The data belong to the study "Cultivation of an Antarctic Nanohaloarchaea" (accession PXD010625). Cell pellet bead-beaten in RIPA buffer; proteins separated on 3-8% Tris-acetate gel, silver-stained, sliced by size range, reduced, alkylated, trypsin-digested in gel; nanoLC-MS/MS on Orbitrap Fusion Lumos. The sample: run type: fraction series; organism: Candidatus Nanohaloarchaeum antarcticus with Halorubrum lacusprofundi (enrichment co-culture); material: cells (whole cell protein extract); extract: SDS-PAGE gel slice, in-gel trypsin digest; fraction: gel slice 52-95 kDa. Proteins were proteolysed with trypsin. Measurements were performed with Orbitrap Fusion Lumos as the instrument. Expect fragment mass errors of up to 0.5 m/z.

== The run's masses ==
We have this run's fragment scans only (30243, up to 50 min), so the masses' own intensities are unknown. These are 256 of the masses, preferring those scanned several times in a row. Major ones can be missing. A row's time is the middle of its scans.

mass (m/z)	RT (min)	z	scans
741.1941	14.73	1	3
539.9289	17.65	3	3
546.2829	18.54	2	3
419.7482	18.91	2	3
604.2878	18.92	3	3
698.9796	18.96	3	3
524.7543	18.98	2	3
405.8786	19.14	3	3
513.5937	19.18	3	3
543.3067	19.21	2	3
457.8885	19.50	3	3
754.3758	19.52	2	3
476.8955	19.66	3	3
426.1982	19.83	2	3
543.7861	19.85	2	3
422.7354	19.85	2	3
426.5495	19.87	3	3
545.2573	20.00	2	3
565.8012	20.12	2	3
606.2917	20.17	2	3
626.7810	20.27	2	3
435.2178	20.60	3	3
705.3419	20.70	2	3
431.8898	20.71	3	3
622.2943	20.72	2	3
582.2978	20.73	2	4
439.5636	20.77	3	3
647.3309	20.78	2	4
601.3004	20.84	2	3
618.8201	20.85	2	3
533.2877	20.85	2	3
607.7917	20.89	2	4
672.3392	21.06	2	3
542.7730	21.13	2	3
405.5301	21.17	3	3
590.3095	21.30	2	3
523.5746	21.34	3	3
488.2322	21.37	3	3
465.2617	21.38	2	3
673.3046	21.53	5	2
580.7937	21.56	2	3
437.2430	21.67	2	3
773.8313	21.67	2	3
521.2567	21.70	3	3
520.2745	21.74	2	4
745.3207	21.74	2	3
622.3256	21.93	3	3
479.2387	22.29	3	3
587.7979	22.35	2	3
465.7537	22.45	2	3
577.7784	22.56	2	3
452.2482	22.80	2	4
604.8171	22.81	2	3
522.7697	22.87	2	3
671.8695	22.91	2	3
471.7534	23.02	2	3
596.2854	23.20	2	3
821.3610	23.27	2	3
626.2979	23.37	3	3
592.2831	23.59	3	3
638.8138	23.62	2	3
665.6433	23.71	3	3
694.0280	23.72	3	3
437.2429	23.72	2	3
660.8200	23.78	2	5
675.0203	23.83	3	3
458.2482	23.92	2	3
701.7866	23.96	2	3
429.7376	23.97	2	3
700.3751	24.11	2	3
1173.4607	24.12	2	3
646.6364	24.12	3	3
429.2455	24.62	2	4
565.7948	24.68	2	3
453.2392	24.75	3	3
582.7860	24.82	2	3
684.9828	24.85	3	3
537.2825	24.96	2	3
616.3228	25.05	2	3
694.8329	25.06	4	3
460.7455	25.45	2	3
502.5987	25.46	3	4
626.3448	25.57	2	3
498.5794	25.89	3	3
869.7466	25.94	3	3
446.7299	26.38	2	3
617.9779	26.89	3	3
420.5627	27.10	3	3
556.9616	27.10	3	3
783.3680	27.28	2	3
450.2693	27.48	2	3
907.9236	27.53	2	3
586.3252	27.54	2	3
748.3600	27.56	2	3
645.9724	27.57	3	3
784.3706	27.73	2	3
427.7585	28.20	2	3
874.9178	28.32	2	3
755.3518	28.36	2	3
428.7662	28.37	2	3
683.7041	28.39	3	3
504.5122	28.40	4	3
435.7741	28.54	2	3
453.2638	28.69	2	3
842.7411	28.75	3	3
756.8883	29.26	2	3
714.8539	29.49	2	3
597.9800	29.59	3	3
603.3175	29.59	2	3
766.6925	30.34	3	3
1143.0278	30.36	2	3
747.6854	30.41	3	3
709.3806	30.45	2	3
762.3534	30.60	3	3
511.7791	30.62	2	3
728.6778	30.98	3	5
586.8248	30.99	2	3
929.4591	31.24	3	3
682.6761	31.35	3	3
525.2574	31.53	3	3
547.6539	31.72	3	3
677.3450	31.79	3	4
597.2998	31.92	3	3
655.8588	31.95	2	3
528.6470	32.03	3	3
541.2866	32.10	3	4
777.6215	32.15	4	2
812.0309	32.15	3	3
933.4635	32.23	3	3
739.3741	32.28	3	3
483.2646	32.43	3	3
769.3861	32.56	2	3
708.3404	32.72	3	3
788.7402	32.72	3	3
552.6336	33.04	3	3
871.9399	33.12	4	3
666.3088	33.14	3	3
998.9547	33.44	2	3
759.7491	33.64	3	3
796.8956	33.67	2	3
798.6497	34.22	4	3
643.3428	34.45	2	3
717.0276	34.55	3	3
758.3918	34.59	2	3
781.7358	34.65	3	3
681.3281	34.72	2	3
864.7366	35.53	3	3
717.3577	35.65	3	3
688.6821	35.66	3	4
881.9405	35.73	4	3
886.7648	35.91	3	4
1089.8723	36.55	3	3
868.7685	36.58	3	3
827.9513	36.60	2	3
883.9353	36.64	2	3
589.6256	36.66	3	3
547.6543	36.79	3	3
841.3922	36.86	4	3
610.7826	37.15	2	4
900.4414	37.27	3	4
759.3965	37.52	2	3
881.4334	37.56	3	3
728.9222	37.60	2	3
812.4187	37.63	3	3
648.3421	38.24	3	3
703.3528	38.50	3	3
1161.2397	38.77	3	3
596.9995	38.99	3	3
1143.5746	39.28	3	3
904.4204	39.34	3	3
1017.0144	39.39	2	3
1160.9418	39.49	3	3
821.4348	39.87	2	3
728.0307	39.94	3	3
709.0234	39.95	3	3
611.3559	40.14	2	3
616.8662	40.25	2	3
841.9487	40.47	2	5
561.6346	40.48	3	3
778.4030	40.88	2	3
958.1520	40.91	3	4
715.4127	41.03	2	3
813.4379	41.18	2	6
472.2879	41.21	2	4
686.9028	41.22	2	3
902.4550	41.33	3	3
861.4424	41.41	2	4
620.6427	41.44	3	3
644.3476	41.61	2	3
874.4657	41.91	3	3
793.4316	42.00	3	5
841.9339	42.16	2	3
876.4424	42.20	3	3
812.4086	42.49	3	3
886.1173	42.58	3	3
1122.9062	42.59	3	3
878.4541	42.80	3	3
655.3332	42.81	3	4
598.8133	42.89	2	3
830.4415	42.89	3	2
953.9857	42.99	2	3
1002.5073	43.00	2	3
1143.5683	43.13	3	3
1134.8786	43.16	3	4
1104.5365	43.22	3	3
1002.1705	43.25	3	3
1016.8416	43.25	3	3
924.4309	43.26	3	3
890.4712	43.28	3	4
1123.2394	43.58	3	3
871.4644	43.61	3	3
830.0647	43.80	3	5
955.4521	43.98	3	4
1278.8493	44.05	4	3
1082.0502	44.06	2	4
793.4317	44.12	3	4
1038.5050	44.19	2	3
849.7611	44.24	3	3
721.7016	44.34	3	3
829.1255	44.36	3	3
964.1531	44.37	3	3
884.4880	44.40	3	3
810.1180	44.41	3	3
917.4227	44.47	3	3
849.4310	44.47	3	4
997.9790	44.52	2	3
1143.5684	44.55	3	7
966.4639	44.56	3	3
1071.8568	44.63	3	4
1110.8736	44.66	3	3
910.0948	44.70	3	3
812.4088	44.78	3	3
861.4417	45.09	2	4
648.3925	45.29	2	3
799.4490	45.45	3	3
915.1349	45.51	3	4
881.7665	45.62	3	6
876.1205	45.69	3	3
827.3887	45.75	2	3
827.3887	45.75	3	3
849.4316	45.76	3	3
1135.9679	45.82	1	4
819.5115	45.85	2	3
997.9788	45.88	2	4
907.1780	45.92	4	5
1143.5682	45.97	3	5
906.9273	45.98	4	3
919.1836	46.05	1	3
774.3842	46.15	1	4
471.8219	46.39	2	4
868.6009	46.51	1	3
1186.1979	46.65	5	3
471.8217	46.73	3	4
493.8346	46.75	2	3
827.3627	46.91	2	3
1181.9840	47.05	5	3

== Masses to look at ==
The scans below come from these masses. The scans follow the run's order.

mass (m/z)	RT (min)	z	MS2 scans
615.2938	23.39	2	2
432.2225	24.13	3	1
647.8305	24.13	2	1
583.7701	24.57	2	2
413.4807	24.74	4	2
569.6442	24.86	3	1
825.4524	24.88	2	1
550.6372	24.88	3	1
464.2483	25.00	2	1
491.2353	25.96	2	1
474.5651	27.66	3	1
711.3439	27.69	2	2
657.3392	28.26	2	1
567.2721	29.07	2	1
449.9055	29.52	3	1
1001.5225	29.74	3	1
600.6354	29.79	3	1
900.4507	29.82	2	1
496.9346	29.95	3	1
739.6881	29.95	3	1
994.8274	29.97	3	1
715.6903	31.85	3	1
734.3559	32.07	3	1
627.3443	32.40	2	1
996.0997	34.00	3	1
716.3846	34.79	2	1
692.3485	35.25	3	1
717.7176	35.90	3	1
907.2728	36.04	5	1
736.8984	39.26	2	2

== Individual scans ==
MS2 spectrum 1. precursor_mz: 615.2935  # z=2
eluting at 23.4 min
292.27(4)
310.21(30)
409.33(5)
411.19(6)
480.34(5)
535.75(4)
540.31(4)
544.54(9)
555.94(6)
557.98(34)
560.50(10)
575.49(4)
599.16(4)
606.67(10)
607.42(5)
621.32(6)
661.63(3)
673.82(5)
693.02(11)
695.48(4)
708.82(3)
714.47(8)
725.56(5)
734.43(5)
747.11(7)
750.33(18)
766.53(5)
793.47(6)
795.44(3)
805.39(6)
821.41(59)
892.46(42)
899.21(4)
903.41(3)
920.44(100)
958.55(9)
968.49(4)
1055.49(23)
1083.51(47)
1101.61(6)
Proposed peptides:
* DRYGEEAVYK: 99%
Fragment ions: {"920.44": "b8", "821.41": "b7", "1083.51": "b9", "892.46": "a8", "557.98": "y9 2+", "310.21": "y2", "1055.49": "a9", "750.33": "b6", "606.67": "precursor-H2O 2+", "958.55": "y8", "621.32": "b5", "793.47": "a7", "409.33": "y3", "480.34": "y4", "292.27": "y2-H2O", "795.44": "y7", "903.41": "b8-NH3"}

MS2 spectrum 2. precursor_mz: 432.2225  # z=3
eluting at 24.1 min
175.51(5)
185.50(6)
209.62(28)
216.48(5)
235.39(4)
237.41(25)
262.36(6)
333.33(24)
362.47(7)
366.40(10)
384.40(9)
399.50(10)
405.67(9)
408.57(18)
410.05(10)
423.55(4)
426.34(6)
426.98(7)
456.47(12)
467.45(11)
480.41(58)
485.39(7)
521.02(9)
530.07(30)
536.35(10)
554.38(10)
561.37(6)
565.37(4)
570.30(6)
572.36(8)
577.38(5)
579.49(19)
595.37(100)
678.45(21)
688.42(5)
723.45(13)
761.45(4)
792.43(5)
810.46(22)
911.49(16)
Proposed peptides:
* HVFTSKDFASR: 99%
Fragment ions: {"595.37": "y5", "480.41": "y4", "530.07": "y9 2+", "333.33": "y3", "810.46": "y7", "579.49": "y10 2+", "408.57": "b7 2+", "911.49": "y8", "723.45": "y6", "456.47": "y8 2+", "554.38": "b5-H2O", "399.50": "b7-H2O 2+", "521.02": "y9-H2O 2+", "384.40": "b3", "405.67": "y7 2+", "572.36": "b5", "362.47": "y6 2+", "485.39": "b4", "426.34": "precursor-H2O 3+", "262.36": "y2", "792.43": "y7-H2O", "577.38": "y5-H2O"}

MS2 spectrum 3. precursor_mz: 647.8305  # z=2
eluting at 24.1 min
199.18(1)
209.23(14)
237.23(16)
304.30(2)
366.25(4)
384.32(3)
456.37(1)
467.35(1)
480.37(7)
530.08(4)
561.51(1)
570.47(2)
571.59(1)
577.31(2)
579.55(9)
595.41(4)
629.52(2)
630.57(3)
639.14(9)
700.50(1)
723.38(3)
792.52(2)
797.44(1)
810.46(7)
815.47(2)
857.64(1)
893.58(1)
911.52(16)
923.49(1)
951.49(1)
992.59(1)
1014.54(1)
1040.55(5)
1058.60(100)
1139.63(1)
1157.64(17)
The same neutral mass as scan 2, at another charge and at about the same time. The peaks in common include scan 2's b3, y4, y5, y6, y7, y8, y9 2+ and y10 2+.
Proposed peptides:
* HVFTSKDFASR: 99%
Fragment ions: {"1058.60": "y9", "1157.64": "y10", "911.52": "y8", "237.23": "b2", "209.23": "a2", "639.14": "precursor-H2O 2+", "579.55": "y10 2+", "810.46": "y7", "480.37": "y4", "1040.55": "y9-H2O", "366.25": "b3-H2O", "530.08": "y9 2+", "595.41": "y5", "723.38": "y6", "384.32": "b3", "815.47": "b7", "797.44": "b7-H2O", "467.35": "b4-H2O"}

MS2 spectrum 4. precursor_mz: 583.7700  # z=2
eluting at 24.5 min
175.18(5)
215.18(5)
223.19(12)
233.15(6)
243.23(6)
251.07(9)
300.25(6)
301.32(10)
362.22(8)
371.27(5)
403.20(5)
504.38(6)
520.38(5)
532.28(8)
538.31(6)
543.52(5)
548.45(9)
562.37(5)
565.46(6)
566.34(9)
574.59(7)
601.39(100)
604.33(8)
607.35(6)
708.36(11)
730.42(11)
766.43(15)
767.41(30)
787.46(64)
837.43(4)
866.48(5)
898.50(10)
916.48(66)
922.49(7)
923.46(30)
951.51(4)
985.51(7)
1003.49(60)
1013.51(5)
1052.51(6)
Proposed peptides:
* YSEGEPSLER: 99%
Fragment ions: {"601.39": "y5", "916.48": "y8", "787.46": "y7", "1003.49": "y9", "223.19": "a2", "730.42": "y6", "301.32": "y5 2+", "898.50": "y8-H2O", "566.34": "b5", "251.07": "b2", "362.22": "b3-H2O", "985.51": "y9-H2O", "233.15": "b2-H2O", "504.38": "y4", "538.31": "a5", "175.18": "y1"}

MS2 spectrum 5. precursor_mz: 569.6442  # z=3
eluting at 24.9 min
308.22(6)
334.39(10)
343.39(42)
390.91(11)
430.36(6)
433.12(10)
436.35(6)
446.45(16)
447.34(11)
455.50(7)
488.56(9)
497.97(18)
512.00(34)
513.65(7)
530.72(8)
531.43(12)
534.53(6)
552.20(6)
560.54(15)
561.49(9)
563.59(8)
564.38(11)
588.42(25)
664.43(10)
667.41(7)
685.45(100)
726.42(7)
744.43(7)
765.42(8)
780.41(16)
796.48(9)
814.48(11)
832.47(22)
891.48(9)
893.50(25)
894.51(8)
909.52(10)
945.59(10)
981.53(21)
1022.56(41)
Proposed peptides:
* [+57.0215]-LGAHKTDIEPGTLAAR: 50%
* LGAH[+57.0215]KTDIEPGTLAAR: 20%
Same sequence; the site is what is uncertain.
Fragment ions under the best match: {"685.45": "y7", "343.39": "y7 2+", "1022.56": "b9", "512.00": "b9 2+", "588.42": "y6", "893.50": "b8", "780.41": "b7", "560.54": "b10 2+", "531.43": "y5", "564.38": "b5", "814.48": "y8", "390.91": "b7 2+", "909.52": "y9-H2O", "796.48": "y8-H2O", "894.51": "b8 isotope", "667.41": "y7-H2O", "455.50": "y9-H2O 2+", "430.36": "y4", "436.35": "b4"}

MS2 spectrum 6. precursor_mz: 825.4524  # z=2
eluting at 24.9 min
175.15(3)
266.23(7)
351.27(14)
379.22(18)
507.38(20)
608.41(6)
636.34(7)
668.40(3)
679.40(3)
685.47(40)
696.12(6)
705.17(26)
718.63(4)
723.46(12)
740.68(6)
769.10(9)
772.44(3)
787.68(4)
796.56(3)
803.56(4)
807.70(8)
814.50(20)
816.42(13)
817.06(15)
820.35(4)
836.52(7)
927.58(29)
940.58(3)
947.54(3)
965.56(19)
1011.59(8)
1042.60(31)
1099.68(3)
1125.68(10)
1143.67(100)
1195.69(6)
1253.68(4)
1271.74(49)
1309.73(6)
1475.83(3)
Proposed peptides:
* LGAHKTDIEPGTLAAR: 99%
Fragment ions: {"1143.67": "y11", "1271.74": "y12", "685.47": "y7", "1042.60": "y10", "927.58": "y9", "705.17": "y13 2+", "507.38": "b5", "814.50": "y8", "965.56": "b9", "379.22": "b4", "351.27": "a4", "816.42": "precursor-H2O 2+", "723.46": "b7", "1125.68": "y11-H2O", "769.10": "y15 2+", "836.52": "b8", "636.34": "y12 2+", "696.12": "y13-H2O 2+", "608.41": "b6", "740.68": "y14 2+", "1253.68": "y12-H2O", "796.56": "y8-H2O", "668.40": "y7-NH3", "947.54": "b9-H2O", "175.15": "y1", "1475.83": "b15"}

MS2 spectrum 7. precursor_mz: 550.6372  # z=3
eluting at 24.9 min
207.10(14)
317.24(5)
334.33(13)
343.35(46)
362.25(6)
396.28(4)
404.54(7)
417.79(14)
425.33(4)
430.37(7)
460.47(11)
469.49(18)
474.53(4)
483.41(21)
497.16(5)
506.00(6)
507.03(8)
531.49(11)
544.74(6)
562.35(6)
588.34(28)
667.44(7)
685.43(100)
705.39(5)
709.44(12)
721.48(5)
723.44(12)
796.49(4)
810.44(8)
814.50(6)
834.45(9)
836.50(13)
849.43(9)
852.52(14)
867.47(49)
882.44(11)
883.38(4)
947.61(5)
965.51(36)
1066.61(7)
The same neutral mass as scan 6, at another charge and at about the same time. Shared peaks include scan 6's b7, b8, b9, y7 and y8.
Proposed peptides:
* LGAHKTDIEPGTLAAR: 99%
Fragment ions: {"685.43": "y7", "343.35": "y7 2+", "965.51": "b9", "588.34": "y6", "483.41": "b9 2+", "836.50": "b8", "723.44": "b7", "531.49": "y5", "430.37": "y4", "814.50": "y8", "544.74": "precursor-H2O 3+", "947.61": "b9-H2O", "317.24": "y3", "796.49": "y8-H2O"}

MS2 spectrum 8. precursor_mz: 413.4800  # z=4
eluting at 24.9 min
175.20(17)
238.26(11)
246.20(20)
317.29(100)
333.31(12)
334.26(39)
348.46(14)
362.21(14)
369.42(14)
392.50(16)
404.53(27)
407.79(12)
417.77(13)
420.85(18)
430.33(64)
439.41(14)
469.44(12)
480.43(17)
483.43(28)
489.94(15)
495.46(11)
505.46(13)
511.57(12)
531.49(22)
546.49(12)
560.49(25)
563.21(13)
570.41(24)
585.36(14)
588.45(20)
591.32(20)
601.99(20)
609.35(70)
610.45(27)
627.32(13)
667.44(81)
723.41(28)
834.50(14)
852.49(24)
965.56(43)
Proposed peptides:
* LGAHKTDIEPGTLAAR selected as M+1: 99%
Fragment ions: {"317.29": "y3", "667.44": "b13 2+", "430.33": "y4", "965.56": "b9", "483.43": "b9 2+", "723.41": "b7", "560.49": "b11 2+", "570.41": "y6-H2O", "531.49": "y5", "588.45": "y6", "601.99": "b12-H2O 2+", "246.20": "y2", "175.20": "y1", "362.21": "b7 2+ or b4-NH3", "407.79": "y8 2+ or b12 3+"}

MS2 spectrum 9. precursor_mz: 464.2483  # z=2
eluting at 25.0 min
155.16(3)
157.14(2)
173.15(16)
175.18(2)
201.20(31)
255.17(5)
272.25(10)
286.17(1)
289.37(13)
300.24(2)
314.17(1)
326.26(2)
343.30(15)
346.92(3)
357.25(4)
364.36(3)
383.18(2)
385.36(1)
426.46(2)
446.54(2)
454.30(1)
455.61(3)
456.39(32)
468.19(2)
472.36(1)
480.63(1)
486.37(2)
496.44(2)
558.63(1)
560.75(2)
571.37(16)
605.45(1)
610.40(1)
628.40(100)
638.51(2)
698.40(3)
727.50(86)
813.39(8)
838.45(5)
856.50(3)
Proposed peptides:
* AEVGDIAPR: 99%
Fragment ions: {"628.40": "y6", "727.50": "y7", "456.39": "y4", "201.20": "b2", "571.37": "y5", "173.15": "a2", "343.30": "y3", "272.25": "y2 or a3", "255.17": "y2-NH3", "838.45": "y8-H2O", "357.25": "b4", "364.36": "y7 2+", "856.50": "y8", "300.24": "b3", "175.18": "y1", "454.30": "b5-H2O"}

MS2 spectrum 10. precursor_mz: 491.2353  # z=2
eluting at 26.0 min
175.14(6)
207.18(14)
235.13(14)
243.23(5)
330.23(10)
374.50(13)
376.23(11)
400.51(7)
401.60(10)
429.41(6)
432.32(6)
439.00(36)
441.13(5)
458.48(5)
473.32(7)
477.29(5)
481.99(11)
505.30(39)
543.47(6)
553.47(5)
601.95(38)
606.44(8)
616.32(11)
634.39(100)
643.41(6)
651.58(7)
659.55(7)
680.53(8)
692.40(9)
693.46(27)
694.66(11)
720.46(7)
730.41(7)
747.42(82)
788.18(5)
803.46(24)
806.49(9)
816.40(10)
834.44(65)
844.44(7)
Proposed peptides:
* FSIEESNR: 99%
Fragment ions: {"634.39": "y5", "747.42": "y6", "834.44": "y7", "505.30": "y4", "693.46": "b6", "207.18": "a2", "235.13": "b2", "374.50": "y6 2+", "616.32": "y5-H2O", "376.23": "y3", "330.23": "b3-H2O", "816.40": "y7-H2O", "606.44": "b5", "730.41": "y6-NH3", "175.14": "y1", "477.29": "b4"}

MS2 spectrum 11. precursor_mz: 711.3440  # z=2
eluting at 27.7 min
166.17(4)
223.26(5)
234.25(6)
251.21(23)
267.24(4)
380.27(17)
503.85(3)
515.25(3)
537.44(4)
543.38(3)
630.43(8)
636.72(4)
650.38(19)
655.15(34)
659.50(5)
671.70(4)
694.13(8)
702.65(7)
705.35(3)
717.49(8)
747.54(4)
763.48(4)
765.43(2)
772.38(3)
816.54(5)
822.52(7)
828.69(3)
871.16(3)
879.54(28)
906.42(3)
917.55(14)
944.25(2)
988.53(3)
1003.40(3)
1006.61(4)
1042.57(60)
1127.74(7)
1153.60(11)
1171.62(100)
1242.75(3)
Proposed peptides:
* LHEYGGDISQFR: 99%
Fragment ions: {"1171.62": "y10", "1042.57": "y9", "655.15": "y11 2+", "879.54": "y8", "251.21": "b2", "650.38": "y5", "380.27": "b3", "1153.60": "y10-H2O", "702.65": "precursor-H2O 2+", "822.52": "y7", "223.26": "a2", "747.54": "y6-H2O", "537.44": "y4", "772.38": "b7", "543.38": "b4", "515.25": "a4", "765.43": "y6"}

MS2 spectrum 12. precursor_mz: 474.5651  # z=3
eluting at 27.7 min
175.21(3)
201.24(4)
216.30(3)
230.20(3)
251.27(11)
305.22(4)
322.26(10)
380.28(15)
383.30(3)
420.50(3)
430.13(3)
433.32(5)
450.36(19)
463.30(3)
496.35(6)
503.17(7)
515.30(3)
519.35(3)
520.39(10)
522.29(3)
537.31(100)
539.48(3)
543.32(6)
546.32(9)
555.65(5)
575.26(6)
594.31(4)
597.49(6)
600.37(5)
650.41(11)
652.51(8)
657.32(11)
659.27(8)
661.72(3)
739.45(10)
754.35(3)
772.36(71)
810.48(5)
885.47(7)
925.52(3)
Same neutral mass as scan 11, in a different charge state and at about the same time. Shared peaks include that scan's b2, b3, b4, b7, y4 and y5.
Proposed peptides:
* LHEYGGDISQFR: 99%
Fragment ions: {"537.31": "y4", "772.36": "b7", "450.36": "y3", "380.28": "b3", "650.41": "y5", "251.27": "b2", "657.32": "b6", "520.39": "y4-NH3", "322.26": "y2", "885.47": "b8", "543.32": "b4", "600.37": "b5", "433.32": "y3-NH3", "305.22": "y2-NH3", "515.30": "a4", "175.21": "y1", "754.35": "b7-H2O", "383.30": "y6 2+", "519.35": "y4-H2O"}

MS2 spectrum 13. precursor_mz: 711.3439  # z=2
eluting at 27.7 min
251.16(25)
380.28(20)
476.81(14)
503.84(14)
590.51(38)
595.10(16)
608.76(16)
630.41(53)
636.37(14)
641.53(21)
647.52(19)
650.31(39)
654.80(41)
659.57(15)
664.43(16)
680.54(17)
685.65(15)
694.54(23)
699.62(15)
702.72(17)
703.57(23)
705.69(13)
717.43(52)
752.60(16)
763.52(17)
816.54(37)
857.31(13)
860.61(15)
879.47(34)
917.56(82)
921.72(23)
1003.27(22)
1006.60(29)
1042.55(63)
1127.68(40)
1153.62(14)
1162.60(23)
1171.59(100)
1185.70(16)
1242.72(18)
The same precursor as scan 11 and at about the same time. Shared peaks include scan 11's b2, b3, y5, y8, y9, y10 and y11 2+.
Proposed peptides:
* LHEYGGDISQFR: 90%
Fragment ions: {"1171.59": "y10", "1042.55": "y9", "654.80": "y11 2+", "650.31": "y5", "879.47": "y8", "251.16": "b2", "380.28": "b3", "1153.62": "y10-H2O"}

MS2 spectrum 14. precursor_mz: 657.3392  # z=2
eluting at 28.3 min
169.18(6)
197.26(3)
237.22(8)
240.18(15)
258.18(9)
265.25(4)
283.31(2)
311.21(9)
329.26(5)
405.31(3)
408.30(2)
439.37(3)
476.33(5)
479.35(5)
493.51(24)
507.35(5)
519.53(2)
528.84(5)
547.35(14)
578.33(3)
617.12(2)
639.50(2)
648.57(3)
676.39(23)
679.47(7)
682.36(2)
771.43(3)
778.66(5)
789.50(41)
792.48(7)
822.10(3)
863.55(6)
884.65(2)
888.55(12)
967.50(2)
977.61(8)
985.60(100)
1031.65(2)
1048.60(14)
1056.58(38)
Proposed peptides:
* EQAPVLEAATER: 99%
Fragment ions: {"985.60": "y9", "789.50": "y7", "1056.58": "y10", "493.51": "y9 2+", "676.39": "y6", "240.18": "b2-H2O", "547.35": "y5", "888.55": "y8", "258.18": "b2", "311.21": "b3-H2O", "528.84": "y10 2+", "476.33": "y4", "507.35": "b5-H2O", "329.26": "b3", "648.57": "precursor-H2O 2+", "405.31": "y3", "771.43": "y7-H2O", "967.50": "y9-H2O", "408.30": "b4-H2O"}

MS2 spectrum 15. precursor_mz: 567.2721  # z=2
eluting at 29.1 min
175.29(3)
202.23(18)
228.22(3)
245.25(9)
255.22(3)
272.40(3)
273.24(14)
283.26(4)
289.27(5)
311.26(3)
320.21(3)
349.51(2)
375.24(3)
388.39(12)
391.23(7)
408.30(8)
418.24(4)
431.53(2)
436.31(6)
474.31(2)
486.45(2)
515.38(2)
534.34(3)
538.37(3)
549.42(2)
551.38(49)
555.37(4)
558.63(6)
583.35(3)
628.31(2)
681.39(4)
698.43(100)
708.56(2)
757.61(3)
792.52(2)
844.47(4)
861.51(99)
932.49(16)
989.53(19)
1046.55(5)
Proposed peptides:
* SGGAYFYVNR: 99%
Fragment ions: {"698.43": "y5", "861.51": "y6", "551.38": "y4", "989.53": "y8", "202.23": "b3", "932.49": "y7", "273.24": "b4", "388.39": "y3", "245.25": "a4", "408.30": "a5", "436.31": "b5", "289.27": "y2", "1046.55": "y9", "418.24": "b5-H2O", "681.39": "y5-NH3", "844.47": "y6-NH3", "555.37": "a6", "583.35": "b6", "255.22": "b4-H2O", "175.29": "y1", "534.34": "y4-NH3", "431.53": "y6 2+"}

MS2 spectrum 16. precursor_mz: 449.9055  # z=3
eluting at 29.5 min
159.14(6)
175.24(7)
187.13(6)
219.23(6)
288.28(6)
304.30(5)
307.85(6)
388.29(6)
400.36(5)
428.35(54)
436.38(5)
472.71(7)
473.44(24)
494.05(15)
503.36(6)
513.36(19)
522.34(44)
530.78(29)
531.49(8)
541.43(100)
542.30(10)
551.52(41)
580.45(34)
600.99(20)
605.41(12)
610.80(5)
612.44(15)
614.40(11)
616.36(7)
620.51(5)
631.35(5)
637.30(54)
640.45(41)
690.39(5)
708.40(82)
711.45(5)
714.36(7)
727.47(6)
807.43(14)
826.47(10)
Proposed peptides:
* RAAEIVADAFER: 99%
Fragment ions: {"541.43": "b5", "708.40": "y6", "637.30": "y5", "428.35": "b4", "522.34": "y4", "640.45": "b6", "513.36": "a5", "612.44": "a6", "807.43": "y7", "826.47": "b8", "542.30": "b5 isotope", "175.24": "y1", "690.39": "y6-H2O", "304.30": "y2", "711.45": "b7"}

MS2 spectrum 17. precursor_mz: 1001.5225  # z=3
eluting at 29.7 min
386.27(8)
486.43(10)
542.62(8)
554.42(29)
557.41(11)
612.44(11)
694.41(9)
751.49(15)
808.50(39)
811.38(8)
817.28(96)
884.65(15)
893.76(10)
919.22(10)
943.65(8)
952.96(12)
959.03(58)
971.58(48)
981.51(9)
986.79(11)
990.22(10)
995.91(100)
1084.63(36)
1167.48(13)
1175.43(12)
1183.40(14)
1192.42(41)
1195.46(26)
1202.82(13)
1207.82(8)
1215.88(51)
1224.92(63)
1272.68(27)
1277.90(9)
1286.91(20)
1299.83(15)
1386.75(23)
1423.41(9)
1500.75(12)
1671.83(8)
Proposed peptides:
* RLVAGDFEREGNLTTGIYRPSDPAPAAK selected as M+1: 60%
Fragment ions: {"1224.92": "b22 2+", "1215.88": "b22-H2O 2+", "554.42": "y6", "1195.46": "y22 2+", "1299.83": "b24-H2O 2+", "1167.48": "b21 2+", "612.44": "b6", "1423.41": "y27 2+", "386.27": "y4", "943.65": "y27-NH3 3+"}

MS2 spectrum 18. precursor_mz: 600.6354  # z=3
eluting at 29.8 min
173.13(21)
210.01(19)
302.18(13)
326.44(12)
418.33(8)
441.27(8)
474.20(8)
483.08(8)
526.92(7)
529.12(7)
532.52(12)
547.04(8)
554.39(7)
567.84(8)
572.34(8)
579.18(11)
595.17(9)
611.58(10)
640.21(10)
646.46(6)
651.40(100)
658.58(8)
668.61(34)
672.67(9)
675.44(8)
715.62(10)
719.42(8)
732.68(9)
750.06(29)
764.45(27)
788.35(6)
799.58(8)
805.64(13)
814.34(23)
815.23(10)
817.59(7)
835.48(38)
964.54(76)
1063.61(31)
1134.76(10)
Proposed peptides:
* TAEYGGSAVEALPIHER: 99%
Fragment ions: {"651.40": "y5", "964.54": "y8", "835.48": "y7", "668.61": "y13 2+", "1063.61": "y9", "750.06": "y14 2+", "764.45": "y6", "814.34": "y15 2+", "173.13": "b2", "805.64": "y15-H2O 2+", "302.18": "b3", "532.52": "y9 2+", "326.44": "y5 2+", "579.18": "b6", "1134.76": "y10", "611.58": "y11 2+", "640.21": "y12 2+", "483.08": "y8 2+ or b10 2+", "719.42": "b8-H2O", "441.27": "y3", "567.84": "y10 2+", "418.33": "y7 2+", "554.39": "y4", "817.59": "y7-H2O"}

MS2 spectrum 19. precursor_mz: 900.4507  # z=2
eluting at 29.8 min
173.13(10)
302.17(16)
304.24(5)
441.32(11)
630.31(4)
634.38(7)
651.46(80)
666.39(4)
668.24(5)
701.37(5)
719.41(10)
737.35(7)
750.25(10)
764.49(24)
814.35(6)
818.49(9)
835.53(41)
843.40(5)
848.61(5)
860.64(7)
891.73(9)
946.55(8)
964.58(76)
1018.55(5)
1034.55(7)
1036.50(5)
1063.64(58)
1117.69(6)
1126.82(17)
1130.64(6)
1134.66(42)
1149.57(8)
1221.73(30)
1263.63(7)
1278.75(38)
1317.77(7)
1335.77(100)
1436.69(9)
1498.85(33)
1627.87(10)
Same neutral mass as scan 18, at another charge and at about the same time. Recurring here: scan 18's y5, y6, y7, y8, y9, y10, y14 2+ and y15 2+.
Proposed peptides:
* TAEYGGSAVEALPIHER: 99%
Fragment ions: {"1335.77": "y13", "651.46": "y5", "964.58": "y8", "1063.64": "y9", "1134.66": "y10", "835.53": "y7", "1278.75": "y12", "1498.85": "y14", "1221.73": "y11", "764.49": "y6", "302.17": "b3", "441.32": "y3", "750.25": "y14 2+", "719.41": "b8-H2O", "1627.87": "y15", "173.13": "b2", "891.73": "precursor-H2O 2+", "818.49": "y7-NH3 or b9-H2O", "1149.57": "b12", "946.55": "y8-H2O", "634.38": "y5-NH3", "1317.77": "y13-H2O", "737.35": "b8", "814.35": "y15 2+", "1117.69": "y10-NH3", "1036.50": "b11", "304.24": "y2", "1018.55": "b11-H2O", "666.39": "b7"}

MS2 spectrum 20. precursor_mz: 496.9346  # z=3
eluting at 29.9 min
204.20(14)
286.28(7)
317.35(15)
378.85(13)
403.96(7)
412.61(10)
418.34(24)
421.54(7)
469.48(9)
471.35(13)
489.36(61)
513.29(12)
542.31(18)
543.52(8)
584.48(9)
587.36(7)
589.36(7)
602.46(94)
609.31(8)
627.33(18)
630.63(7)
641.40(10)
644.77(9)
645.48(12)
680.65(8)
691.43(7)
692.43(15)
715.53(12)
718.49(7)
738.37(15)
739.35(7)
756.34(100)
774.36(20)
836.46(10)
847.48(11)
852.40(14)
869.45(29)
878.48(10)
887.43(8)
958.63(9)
Proposed peptides:
* EADSKNEILATIGK: 99%
Fragment ions: {"756.34": "b7-H2O", "602.46": "y6", "489.36": "y5", "869.45": "b8-H2O", "418.34": "y4", "774.36": "b7", "627.33": "b6-H2O", "317.35": "y3", "204.20": "y2", "378.85": "b7-H2O 2+", "715.53": "y7", "513.29": "b5-H2O", "958.63": "y9", "644.77": "y12 2+", "584.48": "y6-H2O", "680.65": "y13 2+", "887.43": "b8"}

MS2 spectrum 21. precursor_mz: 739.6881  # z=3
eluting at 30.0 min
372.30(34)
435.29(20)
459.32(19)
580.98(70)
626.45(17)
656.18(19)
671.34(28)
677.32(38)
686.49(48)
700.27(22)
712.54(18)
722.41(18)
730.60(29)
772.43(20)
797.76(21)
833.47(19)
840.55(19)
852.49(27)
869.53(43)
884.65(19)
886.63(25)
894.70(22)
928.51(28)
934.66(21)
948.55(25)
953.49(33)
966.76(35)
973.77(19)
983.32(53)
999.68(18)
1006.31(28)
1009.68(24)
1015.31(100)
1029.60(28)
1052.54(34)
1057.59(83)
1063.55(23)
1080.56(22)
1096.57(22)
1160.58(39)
Proposed peptides:
* TSPPRFLEEPDDM[+15.9949]GGLSPQK: 99%
Fragment ions: {"1015.31": "y18 2+", "1057.59": "b9", "580.98": "y11 2+", "686.49": "y7", "1160.58": "y11", "677.32": "y18 3+", "966.76": "y17 2+", "372.30": "y3", "1029.60": "a9", "928.51": "b8", "948.55": "y9", "1063.55": "y10", "833.47": "y8", "459.32": "y4", "626.45": "b11-H2O 2+"}

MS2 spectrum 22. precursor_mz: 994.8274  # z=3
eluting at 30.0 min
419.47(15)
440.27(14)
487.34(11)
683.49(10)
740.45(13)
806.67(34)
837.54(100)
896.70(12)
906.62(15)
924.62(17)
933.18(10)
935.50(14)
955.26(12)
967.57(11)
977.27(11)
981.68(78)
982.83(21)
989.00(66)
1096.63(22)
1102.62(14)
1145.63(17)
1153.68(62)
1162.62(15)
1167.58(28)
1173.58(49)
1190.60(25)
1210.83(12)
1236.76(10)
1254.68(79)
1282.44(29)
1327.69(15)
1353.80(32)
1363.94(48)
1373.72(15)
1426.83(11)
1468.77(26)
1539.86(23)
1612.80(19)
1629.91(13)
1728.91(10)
Proposed peptides:
* QQYGGDTRVNAPGVADVTGDGSPGPVVVNR: 99%
Fragment ions: {"837.54": "y8", "1254.68": "y13", "981.68": "y10", "989.00": "precursor-H2O 3+", "1153.68": "y12", "1173.58": "b11-NH3", "1363.94": "y28 2+", "806.67": "b16-H2O 2+", "1353.80": "y14", "1282.44": "y27 2+", "1167.58": "y24 2+", "1468.77": "y15", "1190.60": "b11", "1539.86": "y16", "1096.63": "y11", "982.83": "y10 isotope", "1612.80": "b16-NH3", "924.62": "y9", "419.47": "y8 2+", "1162.62": "a11", "1327.69": "b13-NH3", "1102.62": "b10-NH3", "1629.91": "b16", "740.45": "y7", "1426.83": "b14-NH3", "487.34": "y4", "1236.76": "y13-H2O", "1728.91": "b17", "683.49": "y6"}

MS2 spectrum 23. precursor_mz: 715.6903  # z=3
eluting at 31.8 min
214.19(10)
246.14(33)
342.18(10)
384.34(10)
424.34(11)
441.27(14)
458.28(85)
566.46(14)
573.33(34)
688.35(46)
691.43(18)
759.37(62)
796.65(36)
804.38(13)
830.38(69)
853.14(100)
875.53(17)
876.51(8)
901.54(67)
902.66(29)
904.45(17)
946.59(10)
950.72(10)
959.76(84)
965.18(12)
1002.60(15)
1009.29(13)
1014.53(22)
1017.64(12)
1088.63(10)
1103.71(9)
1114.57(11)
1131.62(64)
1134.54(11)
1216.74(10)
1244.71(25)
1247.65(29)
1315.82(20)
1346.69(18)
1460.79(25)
Proposed peptides:
* GAVNVLYREELAAADDPDAR: 99%
Fragment ions: {"853.14": "y15 2+", "458.28": "y4", "959.76": "y17 2+", "830.38": "y8", "901.54": "y9", "1131.62": "b10", "759.37": "y7", "688.35": "y6", "796.65": "y14 2+", "573.33": "y5", "246.14": "y2", "1244.71": "b11", "1014.53": "y10", "1315.82": "b12", "1002.60": "b9", "566.46": "b10 2+", "441.27": "b5", "1009.29": "y18 2+", "1114.57": "b10-NH3", "424.34": "b5-NH3", "342.18": "b4", "950.72": "b18 2+ or y17-H2O 2+"}

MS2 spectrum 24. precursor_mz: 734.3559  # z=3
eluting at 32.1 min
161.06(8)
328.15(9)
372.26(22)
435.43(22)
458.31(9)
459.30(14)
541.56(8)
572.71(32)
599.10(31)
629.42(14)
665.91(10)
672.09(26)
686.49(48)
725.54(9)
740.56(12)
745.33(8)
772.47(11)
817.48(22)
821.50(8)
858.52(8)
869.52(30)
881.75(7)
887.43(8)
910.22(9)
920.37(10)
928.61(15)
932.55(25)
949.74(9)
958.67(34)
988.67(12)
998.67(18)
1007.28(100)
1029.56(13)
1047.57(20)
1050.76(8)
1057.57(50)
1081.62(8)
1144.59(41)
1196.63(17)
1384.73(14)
Compared with scan 21, this peptide measures about 16.00 Da lighter. Shared peaks include scan 21's b8, b9, y3 and y4. Moved by the same mass, divided by the ion's charge: that scan's y8 to 817.48, y9 to 932.55, y10 to 1047.57, y11 to 1144.59, y11 2+ to 572.71.
Proposed peptides:
* TSPPRFLEEPDDMGGLSPQK: 99%
Fragment ions: {"1007.28": "y18 2+", "1057.57": "b9", "686.49": "y7 or b6", "1144.59": "y11", "958.67": "y17 2+", "572.71": "y11 2+", "672.09": "y18 3+", "932.55": "y9", "372.26": "y3", "817.48": "y8", "1047.57": "y10", "928.61": "b8", "1384.73": "b12", "629.42": "y6", "459.30": "y4", "1029.56": "y10-H2O or a9", "949.74": "y17-H2O 2+", "910.22": "y16 2+", "1050.76": "y19 2+", "161.06": "a2"}

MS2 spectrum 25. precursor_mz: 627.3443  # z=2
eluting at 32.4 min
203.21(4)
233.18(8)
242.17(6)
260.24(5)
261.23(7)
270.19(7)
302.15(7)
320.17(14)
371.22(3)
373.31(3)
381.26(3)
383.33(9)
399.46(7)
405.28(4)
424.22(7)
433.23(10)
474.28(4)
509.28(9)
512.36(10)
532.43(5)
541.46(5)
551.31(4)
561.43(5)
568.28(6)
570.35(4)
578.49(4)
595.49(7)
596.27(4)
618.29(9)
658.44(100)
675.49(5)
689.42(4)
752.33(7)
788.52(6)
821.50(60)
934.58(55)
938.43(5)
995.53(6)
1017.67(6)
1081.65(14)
Proposed peptides:
* ATM[+15.9949]LYPSTILK: 99%
Fragment ions: {"658.44": "y6", "821.50": "y7", "934.58": "y8", "1081.65": "y9", "320.17": "b3", "433.23": "b4", "618.29": "precursor-H2O 2+", "302.15": "b3-H2O", "568.28": "a5", "242.17": "y2-H2O", "561.43": "y5", "541.46": "y9 2+", "675.49": "b6-H2O", "260.24": "y2", "405.28": "a4", "596.27": "b5", "474.28": "y4", "373.31": "y3"}

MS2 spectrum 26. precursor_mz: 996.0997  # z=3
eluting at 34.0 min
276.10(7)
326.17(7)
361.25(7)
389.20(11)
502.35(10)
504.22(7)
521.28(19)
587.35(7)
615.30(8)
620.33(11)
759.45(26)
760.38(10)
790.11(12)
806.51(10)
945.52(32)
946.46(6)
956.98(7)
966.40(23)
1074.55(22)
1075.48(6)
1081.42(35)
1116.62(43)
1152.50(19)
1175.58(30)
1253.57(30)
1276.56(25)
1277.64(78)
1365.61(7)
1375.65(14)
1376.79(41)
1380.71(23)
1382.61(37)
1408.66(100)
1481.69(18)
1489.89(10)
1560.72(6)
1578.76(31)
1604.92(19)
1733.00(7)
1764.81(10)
Proposed peptides:
* TSLALRDDEDYEPVETADC[+57.0215]WVC[+57.0215]EGR: 99%
Fragment ions: {"1408.66": "b12", "1116.62": "b10", "1382.61": "y11", "1081.42": "y8", "1578.76": "y13", "1253.57": "y10", "1380.71": "a12", "966.40": "y7", "1604.92": "b14", "521.28": "y4", "1152.50": "y9", "1481.69": "y12", "790.11": "y13 2+", "620.33": "y5", "806.51": "y6", "361.25": "y3", "1365.61": "y11-NH3", "504.22": "y4-NH3", "1560.72": "y13-H2O"}

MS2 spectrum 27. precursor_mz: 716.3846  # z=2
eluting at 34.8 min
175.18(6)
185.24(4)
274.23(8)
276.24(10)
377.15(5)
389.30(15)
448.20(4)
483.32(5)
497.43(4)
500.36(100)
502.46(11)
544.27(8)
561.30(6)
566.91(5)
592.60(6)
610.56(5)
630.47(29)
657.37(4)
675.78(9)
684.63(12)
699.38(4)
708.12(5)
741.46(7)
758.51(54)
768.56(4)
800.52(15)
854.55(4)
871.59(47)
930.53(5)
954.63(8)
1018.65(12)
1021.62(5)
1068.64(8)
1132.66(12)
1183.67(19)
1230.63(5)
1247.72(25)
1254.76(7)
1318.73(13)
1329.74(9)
Proposed peptides:
* IADNM[+15.9949]LQQLLTR: 50%
* IADNM[+15.9949]LQQILTR: 50%
Leucine and isoleucine cannot be told apart here.
Fragment ions under the best match: {"758.51": "y6", "871.59": "y7", "630.47": "y5", "1247.72": "y10", "389.30": "y3", "1318.73": "y11", "1132.66": "y9", "1018.65": "y8", "502.46": "y4", "276.24": "y2", "544.27": "b5-NH3", "741.46": "y6-NH3", "561.30": "b5", "175.18": "y1", "566.91": "y9 2+", "930.53": "b8", "1230.63": "y10-NH3", "185.24": "b2", "854.55": "y7-NH3", "657.37": "b6-NH3"}

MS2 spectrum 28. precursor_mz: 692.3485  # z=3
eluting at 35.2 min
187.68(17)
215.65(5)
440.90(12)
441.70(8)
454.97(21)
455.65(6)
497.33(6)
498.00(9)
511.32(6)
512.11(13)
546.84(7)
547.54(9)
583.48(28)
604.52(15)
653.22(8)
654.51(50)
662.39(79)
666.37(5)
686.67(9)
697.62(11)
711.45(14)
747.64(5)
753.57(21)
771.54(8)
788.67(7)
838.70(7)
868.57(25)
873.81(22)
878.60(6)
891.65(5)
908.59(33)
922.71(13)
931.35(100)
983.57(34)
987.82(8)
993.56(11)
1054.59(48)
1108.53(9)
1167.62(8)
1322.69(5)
Proposed peptides:
* TLDAVRDHLADDVAGGFFR: 99%
Fragment ions: {"931.35": "y17 2+", "654.51": "y6", "1054.59": "y10", "983.57": "y9", "908.59": "b8", "583.48": "y5", "868.57": "y8", "873.81": "y16 2+", "454.97": "b8 2+", "753.57": "y7", "604.52": "b11 2+", "711.45": "b13 2+", "686.67": "precursor-H2O 3+", "653.22": "y12 2+ or b12-H2O 2+", "987.82": "y18 2+", "1167.62": "y11", "771.54": "b7", "546.84": "b10 2+", "788.67": "y14 2+", "511.32": "b9 2+", "891.65": "b8-NH3", "1322.69": "b12"}

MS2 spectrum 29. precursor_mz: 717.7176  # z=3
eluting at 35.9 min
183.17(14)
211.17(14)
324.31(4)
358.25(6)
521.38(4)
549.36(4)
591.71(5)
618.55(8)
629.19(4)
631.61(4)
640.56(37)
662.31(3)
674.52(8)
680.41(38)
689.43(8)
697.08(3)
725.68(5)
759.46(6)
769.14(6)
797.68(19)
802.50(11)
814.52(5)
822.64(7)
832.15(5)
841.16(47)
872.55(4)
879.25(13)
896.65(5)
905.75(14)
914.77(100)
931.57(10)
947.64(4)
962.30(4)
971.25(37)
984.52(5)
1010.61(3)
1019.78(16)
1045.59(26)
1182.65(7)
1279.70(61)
Proposed peptides: no reliable match

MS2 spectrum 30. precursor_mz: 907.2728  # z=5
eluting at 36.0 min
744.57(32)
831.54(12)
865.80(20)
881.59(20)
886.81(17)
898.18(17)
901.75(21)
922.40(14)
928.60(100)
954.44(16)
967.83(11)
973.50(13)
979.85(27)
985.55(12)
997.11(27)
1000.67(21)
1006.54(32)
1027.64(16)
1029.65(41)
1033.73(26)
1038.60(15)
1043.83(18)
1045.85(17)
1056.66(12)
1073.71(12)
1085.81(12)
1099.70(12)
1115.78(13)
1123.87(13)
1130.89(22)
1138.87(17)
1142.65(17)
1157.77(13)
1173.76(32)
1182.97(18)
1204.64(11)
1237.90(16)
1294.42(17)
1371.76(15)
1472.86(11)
Proposed peptides: unassigned

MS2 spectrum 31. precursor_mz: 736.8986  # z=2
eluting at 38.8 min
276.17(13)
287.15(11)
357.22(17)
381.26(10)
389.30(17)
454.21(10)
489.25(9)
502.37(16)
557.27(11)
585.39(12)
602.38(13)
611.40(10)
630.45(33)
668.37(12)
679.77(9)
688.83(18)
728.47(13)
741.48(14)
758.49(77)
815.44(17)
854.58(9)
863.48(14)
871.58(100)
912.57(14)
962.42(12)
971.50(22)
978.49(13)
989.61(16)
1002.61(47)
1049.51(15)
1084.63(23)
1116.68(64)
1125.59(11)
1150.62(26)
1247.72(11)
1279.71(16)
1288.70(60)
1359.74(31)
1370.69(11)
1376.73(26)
Proposed peptides:
* IAD[+57.0215]NMLQQLLTR: 80%
* IAD[+57.0215]NMLQQILTR: 10%
Leucine and isoleucine cannot be told apart here.
Fragment ions under the best match: {"871.58": "y7", "758.49": "y6", "1116.68": "y9", "1288.70": "y10", "1002.61": "y8", "630.45": "y5", "1359.74": "y11", "1084.63": "b9", "971.50": "b8", "389.30": "y3", "357.22": "b3", "815.44": "a7", "502.37": "y4", "741.48": "y6-NH3", "276.17": "y2", "602.38": "b5", "585.39": "b5-NH3", "454.21": "b4-NH3", "854.58": "y7-NH3"}

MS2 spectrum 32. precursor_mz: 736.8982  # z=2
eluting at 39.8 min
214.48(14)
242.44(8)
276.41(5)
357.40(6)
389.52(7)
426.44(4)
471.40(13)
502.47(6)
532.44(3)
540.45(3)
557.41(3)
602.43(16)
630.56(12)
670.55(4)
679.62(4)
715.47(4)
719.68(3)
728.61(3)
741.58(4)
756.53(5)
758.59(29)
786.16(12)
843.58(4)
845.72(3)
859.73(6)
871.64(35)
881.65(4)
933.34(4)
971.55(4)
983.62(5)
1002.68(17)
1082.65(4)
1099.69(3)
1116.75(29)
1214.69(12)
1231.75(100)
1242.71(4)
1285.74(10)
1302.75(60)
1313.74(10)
Proposed peptides:
* [+57.0215]-IADNMLQQLLTR: 75%
* [+57.0215]-IADNMLQQILTR: 5%
Leucine and isoleucine cannot be told apart here.
Fragment ions under the best match: {"1231.75": "y10", "1302.75": "y11", "871.64": "y7", "758.59": "y6", "1116.75": "y9", "1002.68": "y8", "602.43": "b5", "214.48": "a2", "471.40": "b4", "630.56": "y5", "1214.69": "y10-NH3", "1285.74": "y11-NH3", "242.44": "b2", "389.52": "y3", "502.47": "y4", "357.40": "b3", "276.41": "y2", "741.58": "y6-NH3", "715.47": "b6", "843.58": "b7", "971.55": "b8", "1099.69": "y9-NH3"}

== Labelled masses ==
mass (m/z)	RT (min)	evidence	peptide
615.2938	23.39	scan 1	DRYGEEAVYK
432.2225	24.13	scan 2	HVFTSKDFASR
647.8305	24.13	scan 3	HVFTSKDFASR
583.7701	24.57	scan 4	YSEGEPSLER
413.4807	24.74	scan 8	LGAHKTDIEPGTLAAR selected as M+1
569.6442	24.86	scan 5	[+57.0215]-LGAHKTDIEPGTLAAR (only a guess)
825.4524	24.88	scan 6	LGAHKTDIEPGTLAAR
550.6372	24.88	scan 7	LGAHKTDIEPGTLAAR
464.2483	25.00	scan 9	AEVGDIAPR
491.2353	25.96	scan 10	FSIEESNR
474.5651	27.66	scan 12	LHEYGGDISQFR
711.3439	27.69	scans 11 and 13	LHEYGGDISQFR
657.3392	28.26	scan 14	EQAPVLEAATER
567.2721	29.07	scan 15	SGGAYFYVNR
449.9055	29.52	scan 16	RAAEIVADAFER
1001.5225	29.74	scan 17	RLVAGDFEREGNLTTGIYRPSDPAPAAK selected as M+1 (uncertain)
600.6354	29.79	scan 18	TAEYGGSAVEALPIHER
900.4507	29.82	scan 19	TAEYGGSAVEALPIHER
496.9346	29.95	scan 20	EADSKNEILATIGK
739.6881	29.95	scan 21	TSPPRFLEEPDDM[+15.9949]GGLSPQK
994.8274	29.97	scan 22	QQYGGDTRVNAPGVADVTGDGSPGPVVVNR
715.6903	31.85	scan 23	GAVNVLYREELAAADDPDAR
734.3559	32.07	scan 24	TSPPRFLEEPDDMGGLSPQK
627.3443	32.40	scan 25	ATM[+15.9949]LYPSTILK
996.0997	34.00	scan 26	TSLALRDDEDYEPVETADC[+57.0215]WVC[+57.0215]EGR
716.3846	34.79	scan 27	IADNM[+15.9949]LQQLLTR (I or L uncertain)
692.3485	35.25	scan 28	TLDAVRDHLADDVAGGFFR
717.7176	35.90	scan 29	not assigned
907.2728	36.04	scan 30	not assigned
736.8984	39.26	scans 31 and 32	IAD[+57.0215]NMLQQLLTR (I or L uncertain)